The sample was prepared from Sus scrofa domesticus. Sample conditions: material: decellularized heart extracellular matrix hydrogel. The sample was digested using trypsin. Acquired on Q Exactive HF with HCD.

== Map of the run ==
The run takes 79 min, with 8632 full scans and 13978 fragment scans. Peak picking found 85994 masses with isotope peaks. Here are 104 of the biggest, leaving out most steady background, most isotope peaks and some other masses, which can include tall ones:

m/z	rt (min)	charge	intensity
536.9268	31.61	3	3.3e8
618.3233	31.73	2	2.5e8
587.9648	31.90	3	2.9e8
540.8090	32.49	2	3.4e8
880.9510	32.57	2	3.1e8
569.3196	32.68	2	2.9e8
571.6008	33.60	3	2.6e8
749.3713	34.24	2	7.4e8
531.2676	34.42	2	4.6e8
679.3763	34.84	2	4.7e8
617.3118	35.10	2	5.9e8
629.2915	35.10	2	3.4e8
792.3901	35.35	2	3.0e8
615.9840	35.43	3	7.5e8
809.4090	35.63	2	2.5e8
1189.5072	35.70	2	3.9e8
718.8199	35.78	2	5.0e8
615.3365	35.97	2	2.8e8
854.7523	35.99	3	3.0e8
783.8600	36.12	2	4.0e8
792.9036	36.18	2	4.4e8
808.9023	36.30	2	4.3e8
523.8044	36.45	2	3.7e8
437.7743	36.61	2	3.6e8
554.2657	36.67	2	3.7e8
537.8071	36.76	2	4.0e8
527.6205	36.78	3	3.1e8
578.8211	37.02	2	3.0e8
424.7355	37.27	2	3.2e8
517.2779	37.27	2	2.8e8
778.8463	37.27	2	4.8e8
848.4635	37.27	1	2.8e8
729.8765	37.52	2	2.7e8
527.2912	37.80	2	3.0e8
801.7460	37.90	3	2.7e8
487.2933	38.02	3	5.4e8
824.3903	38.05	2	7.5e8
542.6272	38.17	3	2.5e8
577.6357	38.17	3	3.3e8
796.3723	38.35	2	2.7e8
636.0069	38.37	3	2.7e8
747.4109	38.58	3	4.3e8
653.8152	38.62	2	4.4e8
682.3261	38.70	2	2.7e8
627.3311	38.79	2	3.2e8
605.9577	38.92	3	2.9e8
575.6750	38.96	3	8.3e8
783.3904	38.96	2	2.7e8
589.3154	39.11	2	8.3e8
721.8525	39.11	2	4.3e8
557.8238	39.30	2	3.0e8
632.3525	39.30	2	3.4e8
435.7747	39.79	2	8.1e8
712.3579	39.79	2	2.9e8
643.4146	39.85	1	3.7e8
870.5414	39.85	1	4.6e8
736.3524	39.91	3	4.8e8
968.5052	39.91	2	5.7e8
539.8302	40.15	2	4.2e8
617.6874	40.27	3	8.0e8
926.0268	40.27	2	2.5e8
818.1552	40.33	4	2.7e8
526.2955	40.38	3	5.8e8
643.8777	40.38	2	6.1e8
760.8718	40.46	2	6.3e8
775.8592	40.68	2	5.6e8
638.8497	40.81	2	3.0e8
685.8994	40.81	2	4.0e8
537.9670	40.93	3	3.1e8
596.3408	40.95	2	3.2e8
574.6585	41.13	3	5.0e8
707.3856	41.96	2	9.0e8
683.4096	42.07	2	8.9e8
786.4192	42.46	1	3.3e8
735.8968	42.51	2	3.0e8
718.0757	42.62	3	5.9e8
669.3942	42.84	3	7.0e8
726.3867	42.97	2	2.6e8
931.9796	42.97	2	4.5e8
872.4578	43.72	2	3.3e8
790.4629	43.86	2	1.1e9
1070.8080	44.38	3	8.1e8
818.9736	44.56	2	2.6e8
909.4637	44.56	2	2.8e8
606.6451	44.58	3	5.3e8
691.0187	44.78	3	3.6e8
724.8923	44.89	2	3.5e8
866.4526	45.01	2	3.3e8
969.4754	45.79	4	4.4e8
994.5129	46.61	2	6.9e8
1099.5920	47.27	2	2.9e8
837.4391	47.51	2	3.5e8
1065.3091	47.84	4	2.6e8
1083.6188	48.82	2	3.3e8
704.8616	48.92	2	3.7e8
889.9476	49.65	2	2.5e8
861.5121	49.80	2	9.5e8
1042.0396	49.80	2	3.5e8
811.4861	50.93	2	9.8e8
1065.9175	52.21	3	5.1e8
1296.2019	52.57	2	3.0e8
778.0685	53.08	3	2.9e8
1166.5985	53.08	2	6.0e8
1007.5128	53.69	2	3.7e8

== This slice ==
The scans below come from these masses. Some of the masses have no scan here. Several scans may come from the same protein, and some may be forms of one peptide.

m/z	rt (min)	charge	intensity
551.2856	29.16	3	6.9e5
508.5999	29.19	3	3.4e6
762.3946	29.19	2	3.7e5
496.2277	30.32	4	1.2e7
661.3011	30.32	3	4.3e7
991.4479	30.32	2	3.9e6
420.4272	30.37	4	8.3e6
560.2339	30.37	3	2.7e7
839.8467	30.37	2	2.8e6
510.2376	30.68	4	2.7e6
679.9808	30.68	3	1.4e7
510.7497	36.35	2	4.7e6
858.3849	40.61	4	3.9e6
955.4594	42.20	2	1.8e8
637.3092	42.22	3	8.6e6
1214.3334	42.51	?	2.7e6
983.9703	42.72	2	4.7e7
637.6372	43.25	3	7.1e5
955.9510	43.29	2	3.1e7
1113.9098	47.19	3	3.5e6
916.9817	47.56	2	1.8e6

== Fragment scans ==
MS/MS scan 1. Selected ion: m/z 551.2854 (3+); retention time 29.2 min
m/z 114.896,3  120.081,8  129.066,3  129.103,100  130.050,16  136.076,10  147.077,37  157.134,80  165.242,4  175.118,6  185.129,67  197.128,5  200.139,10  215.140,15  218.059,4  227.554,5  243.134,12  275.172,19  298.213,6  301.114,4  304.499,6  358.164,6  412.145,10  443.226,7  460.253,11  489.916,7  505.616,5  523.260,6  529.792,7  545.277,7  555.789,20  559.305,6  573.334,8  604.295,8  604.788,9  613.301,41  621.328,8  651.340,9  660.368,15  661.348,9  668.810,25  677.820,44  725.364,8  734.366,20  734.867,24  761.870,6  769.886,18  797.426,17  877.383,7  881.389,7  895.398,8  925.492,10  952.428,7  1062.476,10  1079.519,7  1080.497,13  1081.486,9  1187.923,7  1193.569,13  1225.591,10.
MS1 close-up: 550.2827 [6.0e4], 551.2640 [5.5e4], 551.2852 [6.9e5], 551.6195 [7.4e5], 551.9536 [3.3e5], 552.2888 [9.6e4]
Assignments: 157.13: a2, 185.13: b2, 677.82: y13^2, 613.30: y12^2, 147.08: y1, 668.81: y13-H2O^2, 734.87: y14^2 13C, 555.79: y11^2, 734.37: y14^2, 275.17: y2, 769.89: y15^2, 797.43: y8, 130.05: y1-NH3, 215.14: int(IE-CO), 660.37: y7, 243.13: int(IE), 460.25: y5, 1062.48: b10-NH3, 1225.59: y12, 200.14: int(AK), 925.49: y9, 604.79: y12-NH3^2, 725.36: y14-H2O^2, 573.33: y6, 604.30: y12-H2O^2, 1079.52: b10, 443.23: y5-NH3, 545.28: p-H2O^3, 298.21: b3, 358.16: int(IED), 301.11: int(DGQ), 129.07: y1-H2O
Matches:
  IAIEDGQQHSLGGAKQ (0.99)

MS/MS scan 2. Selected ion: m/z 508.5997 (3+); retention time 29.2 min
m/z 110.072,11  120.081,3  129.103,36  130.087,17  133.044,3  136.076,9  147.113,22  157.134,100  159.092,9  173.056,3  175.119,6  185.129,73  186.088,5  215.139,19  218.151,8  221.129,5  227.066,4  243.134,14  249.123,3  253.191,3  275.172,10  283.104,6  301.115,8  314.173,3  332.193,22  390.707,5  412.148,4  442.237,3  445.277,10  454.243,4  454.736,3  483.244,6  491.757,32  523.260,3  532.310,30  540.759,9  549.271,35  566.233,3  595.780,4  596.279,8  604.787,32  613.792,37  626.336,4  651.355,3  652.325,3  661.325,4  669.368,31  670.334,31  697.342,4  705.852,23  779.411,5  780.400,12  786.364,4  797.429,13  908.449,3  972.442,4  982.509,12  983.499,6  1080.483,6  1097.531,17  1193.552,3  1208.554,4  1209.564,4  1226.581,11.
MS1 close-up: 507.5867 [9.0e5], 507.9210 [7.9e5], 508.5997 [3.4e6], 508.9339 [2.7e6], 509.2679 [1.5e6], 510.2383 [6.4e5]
Against scan 1, this peptide measures about 128.06 Da lighter. The peaks in common include scan 1's b2. Shifted by that mass: scan 1's y2 to 147.11 (y1 here), y5 to 332.19 (y4 here), y6 to 445.28 (y5 here), y7 to 532.31 (y6 here), y8 to 669.37 (y7 here).
Assignments: 157.13: a2, 185.13: b2, 613.79: y12^2, 129.10: y1-H2O, 549.27: y11^2, 604.79: y12-H2O^2, 491.76: y10^2, 669.37: y7, 670.33: y13^2, 532.31: y6, 705.85: y14^2, 332.19: y4, 147.11: y1, 215.14: int(IE-CO), 130.09: y1-NH3, 1097.53: y11, 243.13: int(IE), 797.43: y8, 780.40: y8-NH3, 982.51: y10, 1226.58: y12, 110.07: Imm-H, 275.17: y3, 445.28: y5, 540.76: y11-NH3^2, 301.12: int(DGQ), 218.15: y2, 483.24: y10-NH3^2, 186.09: int(GQ), 779.41: y8-H2O, 390.71: y8-NH3^2, 697.34: y14-NH3^2, 454.24: y9-H2O^2, 661.33: y13-H2O^2, 651.36: y7-H2O, 454.74: y9-NH3^2, 173.06: int(DG), 314.17: int(AIE)
Matches:
  IAIEDGQQHSLGGAK (0.99)

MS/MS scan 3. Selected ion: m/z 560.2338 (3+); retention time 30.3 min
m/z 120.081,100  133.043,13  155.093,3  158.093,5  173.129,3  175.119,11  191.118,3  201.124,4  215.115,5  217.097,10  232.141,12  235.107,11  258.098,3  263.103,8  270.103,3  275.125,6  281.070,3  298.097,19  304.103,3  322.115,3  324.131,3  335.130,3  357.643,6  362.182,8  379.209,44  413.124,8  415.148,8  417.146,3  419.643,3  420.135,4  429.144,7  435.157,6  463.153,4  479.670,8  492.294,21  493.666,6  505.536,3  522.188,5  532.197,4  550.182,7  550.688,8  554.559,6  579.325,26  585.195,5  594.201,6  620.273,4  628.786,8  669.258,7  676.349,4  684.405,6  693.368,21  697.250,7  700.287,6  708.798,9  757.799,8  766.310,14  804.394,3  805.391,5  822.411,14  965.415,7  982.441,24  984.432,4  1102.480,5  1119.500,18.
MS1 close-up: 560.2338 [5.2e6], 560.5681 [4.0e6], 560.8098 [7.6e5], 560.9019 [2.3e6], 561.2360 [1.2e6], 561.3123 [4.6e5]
Assignments: 120.08: Imm-F, 379.21: y3, 579.33: y5, 982.44: y8, 693.37: y6, 492.29: y4, 298.10: int(C(cam)H), 1119.50: y9, 822.41: y7, 766.31: y12^2, 133.04: Imm-C(cam), 232.14: y2, 175.12: y1, 235.11: a2, 708.80: y11^2, 628.79: y10^2, 413.12: int(DC(cam)H), 550.69: b8^2, 263.10: b2, 757.80: y12-NH3^2, 362.18: y3-NH3, 669.26: a5, 697.25: b5, 965.42: y8-NH3, 429.14: b6^2, 550.18: int(DC(cam)HH), 435.16: int(C(cam)HH), 493.67: b7^2, 275.13: int(HH), 554.56: p-NH3^3, 594.20: b9^2, 700.29: y11-NH3^2, 158.09: y1-NH3, 585.20: b9-H2O^2, 215.12: y2-NH3, 805.39: y7-NH3, 1102.48: y9-NH3, 420.14: b6-H2O^2, 201.12: int(SL), 620.27: y10-NH3^2, 270.10: int(C(cam)H-CO), 804.39: y7-H2O, 173.13: int(SL-CO)
Matches:
  FDC(cam)HHC(cam)ENSLFGR (0.99)

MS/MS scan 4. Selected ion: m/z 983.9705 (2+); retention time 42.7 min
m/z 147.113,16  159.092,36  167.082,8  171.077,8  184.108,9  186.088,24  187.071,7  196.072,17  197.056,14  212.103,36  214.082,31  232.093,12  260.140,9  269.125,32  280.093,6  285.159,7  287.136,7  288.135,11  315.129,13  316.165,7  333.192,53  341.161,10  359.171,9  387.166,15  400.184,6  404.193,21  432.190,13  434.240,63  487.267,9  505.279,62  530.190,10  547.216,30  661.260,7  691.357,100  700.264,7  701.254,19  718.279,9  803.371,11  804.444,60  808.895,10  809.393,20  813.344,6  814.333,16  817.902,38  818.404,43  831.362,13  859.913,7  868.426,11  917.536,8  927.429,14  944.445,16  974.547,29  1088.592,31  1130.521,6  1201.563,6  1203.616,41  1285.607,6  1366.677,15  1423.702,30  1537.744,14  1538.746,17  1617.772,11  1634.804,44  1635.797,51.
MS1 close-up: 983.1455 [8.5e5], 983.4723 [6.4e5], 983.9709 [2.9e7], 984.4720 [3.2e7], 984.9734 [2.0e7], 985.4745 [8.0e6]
Assignments: 691.36: y5, 434.24: y3, 505.28: y4, 804.44: y6, 333.19: y2, 1635.80: y14 13C, 1634.80: y14, 818.40: y14^2 13C, 1203.62: y10, 817.90: y14^2, 159.09: Imm-W, 212.10: int(PN), 269.13: int(PNG), 1088.59: y9, 214.08: b2-H2O, 547.22: int(PNGYD), 1423.70: y12, 974.55: y8, 809.39: y14-NH3^2, 1538.75: y13 13C, 147.11: y1, 1366.68: y11, 1537.74: y13, 315.13: b3-H2O, 432.19: int(PNGY), 232.09: b2, 868.43: y15^2, 1617.77: y14-NH3, 288.14: int(TW), 341.16: int(WAT-H2O), 808.90: y14-H2O^2, 260.14: int(TW-CO), 184.11: int(PN-CO), 359.17: int(WAT), 487.27: y4-H2O, 661.26: int(PNGYDN), 316.17: y2-NH3, 859.91: y15-NH3^2, 285.16: int(NGI), 400.18: int(STPN)
Matches:
  (cam)-SSTPNGYDNGIIWATWK (0.65)
  another sequence or form (0.35)

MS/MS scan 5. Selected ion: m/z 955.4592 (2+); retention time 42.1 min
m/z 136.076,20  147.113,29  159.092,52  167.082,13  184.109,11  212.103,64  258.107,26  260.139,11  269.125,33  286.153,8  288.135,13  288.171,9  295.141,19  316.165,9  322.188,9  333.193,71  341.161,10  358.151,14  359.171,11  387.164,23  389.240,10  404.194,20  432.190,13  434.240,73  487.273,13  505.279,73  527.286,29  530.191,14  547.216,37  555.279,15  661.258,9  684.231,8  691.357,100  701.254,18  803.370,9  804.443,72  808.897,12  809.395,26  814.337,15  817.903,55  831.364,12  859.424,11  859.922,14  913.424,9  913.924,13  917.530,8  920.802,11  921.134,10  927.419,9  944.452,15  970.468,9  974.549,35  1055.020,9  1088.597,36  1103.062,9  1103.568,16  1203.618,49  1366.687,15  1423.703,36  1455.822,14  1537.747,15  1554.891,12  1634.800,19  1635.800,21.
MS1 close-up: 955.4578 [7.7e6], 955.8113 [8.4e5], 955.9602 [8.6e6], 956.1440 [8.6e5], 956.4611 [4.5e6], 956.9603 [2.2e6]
Assignments: 691.36: y5, 505.28: y4, 434.24: y3, 804.44: y6, 333.19: y2, 212.10: int(PN), 817.90: y14^2, 159.09: Imm-W, 1203.62: y10, 547.22: int(PNGYD), 1088.60: y9, 1423.70: y12, 974.55: y8, 269.13: int(PNG), 147.11: y1, 258.11: b3-H2O, 809.40: y14-NH3^2, 1635.80: y14 13C, 136.08: Imm-Y, 1634.80: y14, 1366.69: y11, 1537.75: y13, 859.92: y15-NH3^2, 288.14: int(TW), 487.27: y4-H2O, 432.19: int(PNGY), 808.90: y14-H2O^2, 859.42: y15-H2O^2, 184.11: int(PN-CO), 359.17: int(WAT), 260.14: int(TW-CO), 341.16: int(WAT-H2O), 316.17: y2-NH3, 661.26: int(PNGYDN), 917.53: y7
Matches:
  SSTPNGYDNGIIWATWK (0.99)

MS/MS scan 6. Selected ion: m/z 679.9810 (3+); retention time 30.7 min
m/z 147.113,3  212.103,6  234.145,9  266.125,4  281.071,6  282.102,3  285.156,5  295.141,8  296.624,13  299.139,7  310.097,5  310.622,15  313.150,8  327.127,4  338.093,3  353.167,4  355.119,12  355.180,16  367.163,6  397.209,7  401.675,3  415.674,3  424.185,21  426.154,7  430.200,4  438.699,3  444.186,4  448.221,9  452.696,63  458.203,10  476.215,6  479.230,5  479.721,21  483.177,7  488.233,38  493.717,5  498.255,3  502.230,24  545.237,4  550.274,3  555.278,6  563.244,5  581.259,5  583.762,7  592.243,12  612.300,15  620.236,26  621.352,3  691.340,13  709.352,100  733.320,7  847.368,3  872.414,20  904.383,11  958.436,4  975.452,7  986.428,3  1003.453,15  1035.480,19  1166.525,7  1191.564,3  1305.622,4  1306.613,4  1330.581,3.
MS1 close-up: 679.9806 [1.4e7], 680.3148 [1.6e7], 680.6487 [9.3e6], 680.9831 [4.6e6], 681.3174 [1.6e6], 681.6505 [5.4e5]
Assignments: 709.35: y7, 452.70: b8^2, 620.24: b5, 502.23: b9^2, 424.19: b7^2, 872.41: y8, 1035.48: y9, 355.18: y7^2, 612.30: y6, 310.62: b5^2, 1003.45: b9, 691.34: y7-H2O, 355.12: b2, 592.24: a5, 904.38: b8, 234.15: y2, 313.15: int(PGGT), 483.18: b4, 583.76: b10^2, 733.32: b6, 426.15: b3, 1166.53: b10, 397.21: y3, 975.45: a9, 212.10: int(PGG), 476.22: int(PGGTY), 367.16: b6^2, 555.28: y5, 563.24: int(PGGTYS), 493.72: b9-NH3^2, 285.16: int(LNG), 444.19: b8-NH3^2, 266.13: int(HAG), 327.13: a2, 1305.62: y12, 847.37: b7, 986.43: b9-NH3, 498.26: y4, 415.67: b7-NH3^2, 1191.56: y11, 147.11: y1
Matches:
  (cam)-C(cam)HAGHLNGVYYPGGTYSK (0.55)
  C(cam)H(cam)AGHLNGVYYPGGTYSK (0.15)
  another sequence or form (0.30)
Positional isomers that this scan does not fully resolve.

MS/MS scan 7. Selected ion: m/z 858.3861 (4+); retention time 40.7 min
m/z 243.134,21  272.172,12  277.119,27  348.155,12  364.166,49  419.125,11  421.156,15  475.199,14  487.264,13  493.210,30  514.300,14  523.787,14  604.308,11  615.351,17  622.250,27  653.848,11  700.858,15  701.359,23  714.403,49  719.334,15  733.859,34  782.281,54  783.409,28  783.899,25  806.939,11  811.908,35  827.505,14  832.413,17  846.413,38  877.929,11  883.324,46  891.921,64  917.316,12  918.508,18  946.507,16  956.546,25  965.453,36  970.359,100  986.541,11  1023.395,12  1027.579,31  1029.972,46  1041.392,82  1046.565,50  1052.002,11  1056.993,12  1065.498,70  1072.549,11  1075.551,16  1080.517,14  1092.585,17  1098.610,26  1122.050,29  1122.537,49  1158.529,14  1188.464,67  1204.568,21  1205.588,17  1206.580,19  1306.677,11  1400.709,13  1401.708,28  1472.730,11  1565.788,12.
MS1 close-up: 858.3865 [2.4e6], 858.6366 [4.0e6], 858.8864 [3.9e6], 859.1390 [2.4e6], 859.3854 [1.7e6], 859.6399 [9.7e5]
Assignments: 970.36: y8, 1041.39: y9, 1065.50: b17^2, 1188.46: y10, 891.92: b14^2, 782.28: y6, 1046.57: b8, 364.17: y3, 883.32: y7, 1029.97: b16^2, 965.45: b15^2, 811.91: b13^2, 733.86: b11^2, 493.21: y4, 1122.05: b18^2, 277.12: int(FE), 622.25: y5, 918.51: b7, 421.16: int(PYC(cam)), 523.79: b8^2, 475.20: y4-H2O, 1565.79: b12, 1056.99: b17-NH3^2, 1023.40: y9-H2O, 348.16: int(FEA), 653.85: b10^2, 1306.68: b10, 419.13: int(C(cam)EE)
Matches:
  KYVLREEQPYC(cam)VGC(cam)FEALFASTC(cam)EEC(cam)GK (0.99)

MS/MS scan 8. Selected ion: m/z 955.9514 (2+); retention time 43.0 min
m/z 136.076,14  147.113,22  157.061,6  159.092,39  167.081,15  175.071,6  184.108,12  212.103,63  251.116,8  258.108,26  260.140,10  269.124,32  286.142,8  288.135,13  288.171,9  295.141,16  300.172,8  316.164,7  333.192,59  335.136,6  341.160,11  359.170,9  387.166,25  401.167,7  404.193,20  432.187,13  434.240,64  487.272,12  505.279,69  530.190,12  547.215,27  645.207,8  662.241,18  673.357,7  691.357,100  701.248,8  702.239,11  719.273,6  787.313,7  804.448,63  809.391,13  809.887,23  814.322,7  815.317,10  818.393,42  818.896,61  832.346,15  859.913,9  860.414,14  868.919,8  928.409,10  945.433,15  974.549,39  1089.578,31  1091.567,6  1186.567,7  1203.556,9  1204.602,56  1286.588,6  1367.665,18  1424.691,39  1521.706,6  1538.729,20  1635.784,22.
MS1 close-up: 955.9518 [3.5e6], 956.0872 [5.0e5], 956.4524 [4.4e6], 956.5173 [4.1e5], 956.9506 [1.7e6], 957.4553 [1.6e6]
Relative to scan 5, this peptide measures about 0.98 Da heavier. The peaks in common include scan 5's y1, y2, y3, y4, y5, y6 and y8. Shifted by that mass: scan 5's y9 to 1089.58, y10 to 1204.60, y11 to 1367.67, y12 to 1424.69, y13 to 1538.73.
Assignments: 691.36: y5, 505.28: y4, 434.24: y3, 804.45: y6, 212.10: int(PN), 818.90: y14^2 13C, 333.19: y2, 1204.60: y10, 818.39: y14^2, 974.55: y8, 159.09: Imm-W, 1424.69: y12, 269.12: int(PNG), 1089.58: y9, 547.22: int(PNGYD), 258.11: b3-H2O, 809.89: y14-NH3^2, 1635.78: y14, 147.11: y1, 1538.73: y13, 662.24: int(PNGYDN(deam)), 1367.67: y11, 136.08: Imm-Y, 860.41: y15-H2O^2 13C, 809.39: y14-H2O^2, 288.14: int(TW), 432.19: int(PNGY), 487.27: y4-H2O, 184.11: int(PN-CO), 341.16: int(WAT-H2O), 260.14: int(TW-CO), 359.17: int(WAT), 859.91: y15-H2O^2, 868.92: y15^2, 300.17: int(IW), 286.14: int(STP), 401.17: int(DN(deam)GI), 316.16: y2-NH3, 157.06: b2-H2O, 175.07: b2, 335.14: int(NGY), 1521.71: y13-NH3
Matches:
  SSTPNGYDN(deam)GIIWATWK (0.99)

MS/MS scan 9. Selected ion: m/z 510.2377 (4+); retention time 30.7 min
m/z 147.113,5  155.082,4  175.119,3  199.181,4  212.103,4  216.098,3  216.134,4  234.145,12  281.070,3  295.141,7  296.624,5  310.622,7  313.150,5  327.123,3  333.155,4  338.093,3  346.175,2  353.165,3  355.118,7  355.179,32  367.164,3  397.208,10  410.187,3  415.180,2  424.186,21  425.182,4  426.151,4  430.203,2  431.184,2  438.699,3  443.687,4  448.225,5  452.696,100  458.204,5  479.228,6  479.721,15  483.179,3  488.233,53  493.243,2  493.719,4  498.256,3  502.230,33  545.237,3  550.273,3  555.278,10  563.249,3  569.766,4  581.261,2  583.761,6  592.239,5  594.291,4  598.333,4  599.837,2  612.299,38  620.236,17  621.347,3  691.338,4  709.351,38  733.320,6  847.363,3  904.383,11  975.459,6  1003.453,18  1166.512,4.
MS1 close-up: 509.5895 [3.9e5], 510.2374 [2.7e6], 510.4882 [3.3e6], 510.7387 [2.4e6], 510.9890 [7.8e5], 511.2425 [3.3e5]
Assignments: 452.70: b8^2, 709.35: y7, 612.30: y6, 502.23: b9^2, 355.18: y7^2, 424.19: b7^2, 1003.45: b9, 620.24: b5, 234.15: y2, 904.38: b8, 555.28: y5, 397.21: y3, 310.62: b5^2, 355.12: b2, 733.32: b6, 975.46: a9, 583.76: b10^2, 147.11: y1, 313.15: int(PGGT), 592.24: a5, 691.34: y7-H2O, 212.10: int(PGG), 155.08: int(PG), 443.69: b8-H2O^2, 1166.51: b10, 594.29: y6-H2O, 216.13: y2-H2O, 493.72: b9-NH3^2, 367.16: b6^2, 847.36: b7, 483.18: b4, 327.12: a2, 563.25: int(PGGTYS), 498.26: y4, 216.10: int(GGT), 415.18: b7-H2O^2, 346.18: y7-H2O^2
Matches:
  (cam)-C(cam)HAGHLNGVYYPGGTYSK (0.60)
  C(cam)H(cam)AGHLNGVYYPGGTYSK (0.15)
  another sequence or form (0.25)
Positional isomers that this scan does not fully resolve.

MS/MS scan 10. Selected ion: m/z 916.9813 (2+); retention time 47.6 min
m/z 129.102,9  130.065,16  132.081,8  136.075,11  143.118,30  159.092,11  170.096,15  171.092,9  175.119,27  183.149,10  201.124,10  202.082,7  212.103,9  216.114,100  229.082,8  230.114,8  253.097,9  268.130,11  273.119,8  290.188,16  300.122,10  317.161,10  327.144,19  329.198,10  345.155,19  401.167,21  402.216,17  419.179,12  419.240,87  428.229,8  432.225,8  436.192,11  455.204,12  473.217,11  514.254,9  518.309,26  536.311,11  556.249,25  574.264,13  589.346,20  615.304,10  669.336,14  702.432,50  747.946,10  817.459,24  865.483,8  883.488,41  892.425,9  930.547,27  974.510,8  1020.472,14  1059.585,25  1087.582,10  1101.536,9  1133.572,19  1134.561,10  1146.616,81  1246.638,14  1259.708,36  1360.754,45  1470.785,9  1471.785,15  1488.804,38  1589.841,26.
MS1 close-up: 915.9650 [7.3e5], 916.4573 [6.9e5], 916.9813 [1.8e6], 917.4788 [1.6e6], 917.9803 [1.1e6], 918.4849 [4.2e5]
Assignments: 216.11: a1, 419.24: y3, 1146.62: y10, 702.43: y6, 1360.75: y12, 1488.80: y13, 1259.71: y11, 175.12: y1, 930.55: y8, 518.31: y4, 1589.84: y14, 556.25: b4-H2O, 1059.59: y9, 817.46: y7, 589.35: y5, 345.16: b2, 327.14: b2-H2O, 402.22: y3-NH3, 1471.79: y13-NH3, 669.34: b5-H2O, 574.26: b4, 455.20: b3-H2O, 473.22: b3, 159.09: Imm-W, 201.12: int(LS), 317.16: a2, 212.10: int(TQ-H2O), 1470.79: y13-H2O, 230.11: int(TQ)
Matches:
  (cam)-WTQTLSELDLAVPFR (0.85)
  another sequence or form (0.15)

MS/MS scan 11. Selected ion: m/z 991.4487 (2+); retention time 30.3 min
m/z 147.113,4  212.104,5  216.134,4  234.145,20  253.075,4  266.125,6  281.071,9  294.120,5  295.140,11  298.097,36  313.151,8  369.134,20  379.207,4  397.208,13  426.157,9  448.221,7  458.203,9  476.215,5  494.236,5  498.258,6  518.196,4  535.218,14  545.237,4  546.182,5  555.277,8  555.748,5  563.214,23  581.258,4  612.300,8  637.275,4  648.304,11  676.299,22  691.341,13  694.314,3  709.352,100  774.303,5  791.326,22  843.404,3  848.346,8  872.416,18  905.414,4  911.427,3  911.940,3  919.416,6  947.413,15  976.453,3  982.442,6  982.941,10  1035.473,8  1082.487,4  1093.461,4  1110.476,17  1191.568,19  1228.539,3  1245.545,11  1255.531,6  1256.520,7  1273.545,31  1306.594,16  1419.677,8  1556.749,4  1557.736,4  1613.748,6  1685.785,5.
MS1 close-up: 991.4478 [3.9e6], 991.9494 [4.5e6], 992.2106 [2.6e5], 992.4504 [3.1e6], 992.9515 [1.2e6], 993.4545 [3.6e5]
Assignments: 709.35: y7, 298.10: b2, 1273.55: b11, 563.21: b5, 676.30: b6, 791.33: b7, 369.13: b3, 234.15: y2, 1191.57: y11, 872.42: y8, 1110.48: b10, 1306.59: y12, 947.41: b9, 535.22: a5, 691.34: y7-H2O, 397.21: y3, 1245.55: a11, 648.30: a6, 982.94: p-NH3^2, 426.16: b4, 313.15: int(PGGT), 555.28: y5, 1035.47: y9, 1419.68: y13, 848.35: b8, 612.30: y6, 1256.52: b11-NH3, 266.13: int(HAG), 498.26: y4, 982.44: p-H2O^2, 1255.53: b11-H2O, 919.42: a9, 1613.75: y15, 774.30: b7-NH3, 555.75: b10^2, 476.22: int(PGGTY), 212.10: int(PGG), 637.28: b11^2, 147.11: y1, 379.21: int(AGHL), 1093.46: b10-NH3, 1082.49: a10, 1556.75: y14, 216.13: y2-H2O, 911.43: y17^2
Matches:
  C(cam)HAGHLN(deam)GVYYPGGTYSK (0.99)

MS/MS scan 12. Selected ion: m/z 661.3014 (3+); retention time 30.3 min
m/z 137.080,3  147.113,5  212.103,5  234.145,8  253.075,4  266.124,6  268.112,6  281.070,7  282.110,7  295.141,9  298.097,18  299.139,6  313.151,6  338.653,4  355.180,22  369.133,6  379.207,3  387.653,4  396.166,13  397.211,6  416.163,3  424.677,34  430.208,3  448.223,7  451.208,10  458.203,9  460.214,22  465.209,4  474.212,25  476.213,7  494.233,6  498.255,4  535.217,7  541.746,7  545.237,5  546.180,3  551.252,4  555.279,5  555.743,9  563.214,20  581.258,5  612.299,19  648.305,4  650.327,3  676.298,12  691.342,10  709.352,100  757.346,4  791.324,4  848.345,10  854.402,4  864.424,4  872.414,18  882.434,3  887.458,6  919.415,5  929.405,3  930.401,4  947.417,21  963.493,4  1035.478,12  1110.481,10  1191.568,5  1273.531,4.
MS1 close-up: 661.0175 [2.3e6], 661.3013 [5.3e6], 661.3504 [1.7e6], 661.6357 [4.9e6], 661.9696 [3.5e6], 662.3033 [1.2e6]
The same neutral mass as scan 11, at another charge and at about the same time. The peaks in common include that scan's y3, y4, y5, y6, y7, y8, y9 and y11.
Assignments: 709.35: y7, 424.68: b8^2, 474.21: b9^2, 355.18: y7^2, 947.42: b9, 563.21: b5, 612.30: y6, 872.41: y8, 298.10: b2, 396.17: b7^2, 676.30: b6, 1035.48: y9, 1110.48: b10, 848.35: b8, 691.34: y7-H2O, 555.74: b10^2, 234.15: y2, 282.11: b5^2, 535.22: a5, 476.21: int(PGGTY), 397.21: y3, 313.15: int(PGGT), 266.12: int(HAG), 369.13: b3, 555.28: y5, 1191.57: y11, 919.42: a9, 212.10: int(PGG), 147.11: y1, 791.32: b7, 338.65: b6^2, 648.31: a6, 854.40: y8-H2O, 1273.53: b11, 498.26: y4, 465.21: b9-H2O^2, 387.65: b7-NH3^2, 416.16: b8-NH3^2, 379.21: int(AGHL), 929.41: b9-H2O
Matches:
  C(cam)HAGHLN(deam)GVYYPGGTYSK (0.99)

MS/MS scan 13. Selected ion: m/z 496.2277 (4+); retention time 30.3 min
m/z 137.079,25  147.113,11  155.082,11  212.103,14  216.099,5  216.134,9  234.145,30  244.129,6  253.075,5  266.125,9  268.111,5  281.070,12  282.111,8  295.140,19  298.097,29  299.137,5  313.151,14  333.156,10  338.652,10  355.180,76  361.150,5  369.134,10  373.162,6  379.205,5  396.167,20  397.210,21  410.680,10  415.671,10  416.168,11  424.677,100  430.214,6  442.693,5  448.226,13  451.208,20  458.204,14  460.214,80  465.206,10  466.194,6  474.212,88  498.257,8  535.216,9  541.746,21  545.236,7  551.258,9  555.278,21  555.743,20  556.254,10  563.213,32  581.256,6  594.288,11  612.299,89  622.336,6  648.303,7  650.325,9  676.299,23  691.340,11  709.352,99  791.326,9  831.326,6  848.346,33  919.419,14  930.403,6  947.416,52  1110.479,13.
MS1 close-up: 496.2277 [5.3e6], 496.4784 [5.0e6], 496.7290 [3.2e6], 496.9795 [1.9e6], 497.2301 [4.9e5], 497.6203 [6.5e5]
The same neutral mass as scan 12, in a different charge state and at about the same time. Recurring here: scan 12's y1, y2, y3, y4, y5, y6, y7 and y7^2.
Assignments: 424.68: b8^2, 709.35: y7, 612.30: y6, 474.21: b9^2, 355.18: y7^2, 947.42: b9, 848.35: b8, 563.21: b5, 234.15: y2, 298.10: b2, 676.30: b6, 555.28: y5, 397.21: y3, 555.74: b10^2, 396.17: b7^2, 313.15: int(PGGT), 919.42: a9, 212.10: int(PGG), 1110.48: b10, 594.29: y6-H2O, 691.34: y7-H2O, 147.11: y1, 416.17: b8-NH3^2, 155.08: int(PG), 415.67: b8-H2O^2, 338.65: b6^2, 465.21: b9-H2O^2, 369.13: b3, 535.22: a5, 216.13: y2-H2O, 266.13: int(HAG), 791.33: b7, 282.11: b5^2, 498.26: y4, 648.30: a6, 831.33: b8-NH3, 216.10: int(GGT)
Matches:
  C(cam)HAGHLN(deam)GVYYPGGTYSK (0.99)

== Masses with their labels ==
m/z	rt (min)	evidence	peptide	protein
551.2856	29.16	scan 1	IAIEDGQQHSLGGAKQ	FGG
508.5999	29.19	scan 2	IAIEDGQQHSLGGAK	FGG
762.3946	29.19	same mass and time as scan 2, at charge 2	IAIEDGQQHSLGGAK	FGG
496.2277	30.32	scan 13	C(cam)HAGHLN(deam)GVYYPGGTYSK	FGG
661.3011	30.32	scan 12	C(cam)HAGHLN(deam)GVYYPGGTYSK	FGG
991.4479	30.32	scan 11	C(cam)HAGHLN(deam)GVYYPGGTYSK	FGG
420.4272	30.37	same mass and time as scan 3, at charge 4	FDC(cam)HHC(cam)ENSLFGR	Four and a half LIM domains 2 (A0A8D0RCU1)
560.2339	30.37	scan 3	FDC(cam)HHC(cam)ENSLFGR	Four and a half LIM domains 2 (A0A8D0RCU1)
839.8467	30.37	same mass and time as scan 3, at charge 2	FDC(cam)HHC(cam)ENSLFGR	Four and a half LIM domains 2 (A0A8D0RCU1)
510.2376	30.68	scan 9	(cam)-C(cam)HAGHLNGVYYPGGTYSK (uncertain)	FGG, if the peptide is right
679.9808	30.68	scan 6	(cam)-C(cam)HAGHLNGVYYPGGTYSK (uncertain)	FGG, if the peptide is right
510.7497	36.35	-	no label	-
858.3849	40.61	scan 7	KYVLREEQPYC(cam)VGC(cam)FEALFASTC(cam)EEC(cam)GK	Four and a half LIM domains 2 (A0A8D0RCU1)
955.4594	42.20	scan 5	SSTPNGYDNGIIWATWK	FGG
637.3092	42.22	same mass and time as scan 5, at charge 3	SSTPNGYDNGIIWATWK	FGG
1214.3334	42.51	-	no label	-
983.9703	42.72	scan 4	(cam)-SSTPNGYDNGIIWATWK (uncertain)	FGG, if the peptide is right
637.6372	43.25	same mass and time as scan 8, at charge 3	SSTPNGYDN(deam)GIIWATWK	FGG
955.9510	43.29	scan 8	SSTPNGYDN(deam)GIIWATWK	FGG
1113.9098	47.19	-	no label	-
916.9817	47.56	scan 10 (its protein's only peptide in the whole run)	(cam)-WTQTLSELDLAVPFR	NUDC (rests on one peptide)

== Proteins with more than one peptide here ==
- Scans 1, 2, 5, 8, 11, 12 and 13: 4 peptides of Fibrinogen gamma chain (FGG, A0A8D1JIK3). These scans cover residues 366-400 and 419-434 of its 454 residues. Scans 4, 6 and 9 may belong here too.
- Scans 3 and 7: 2 peptides of Four and a half LIM domains 2 (A0A8D0RCU1). These scans cover residues 59-99 of its 333 residues.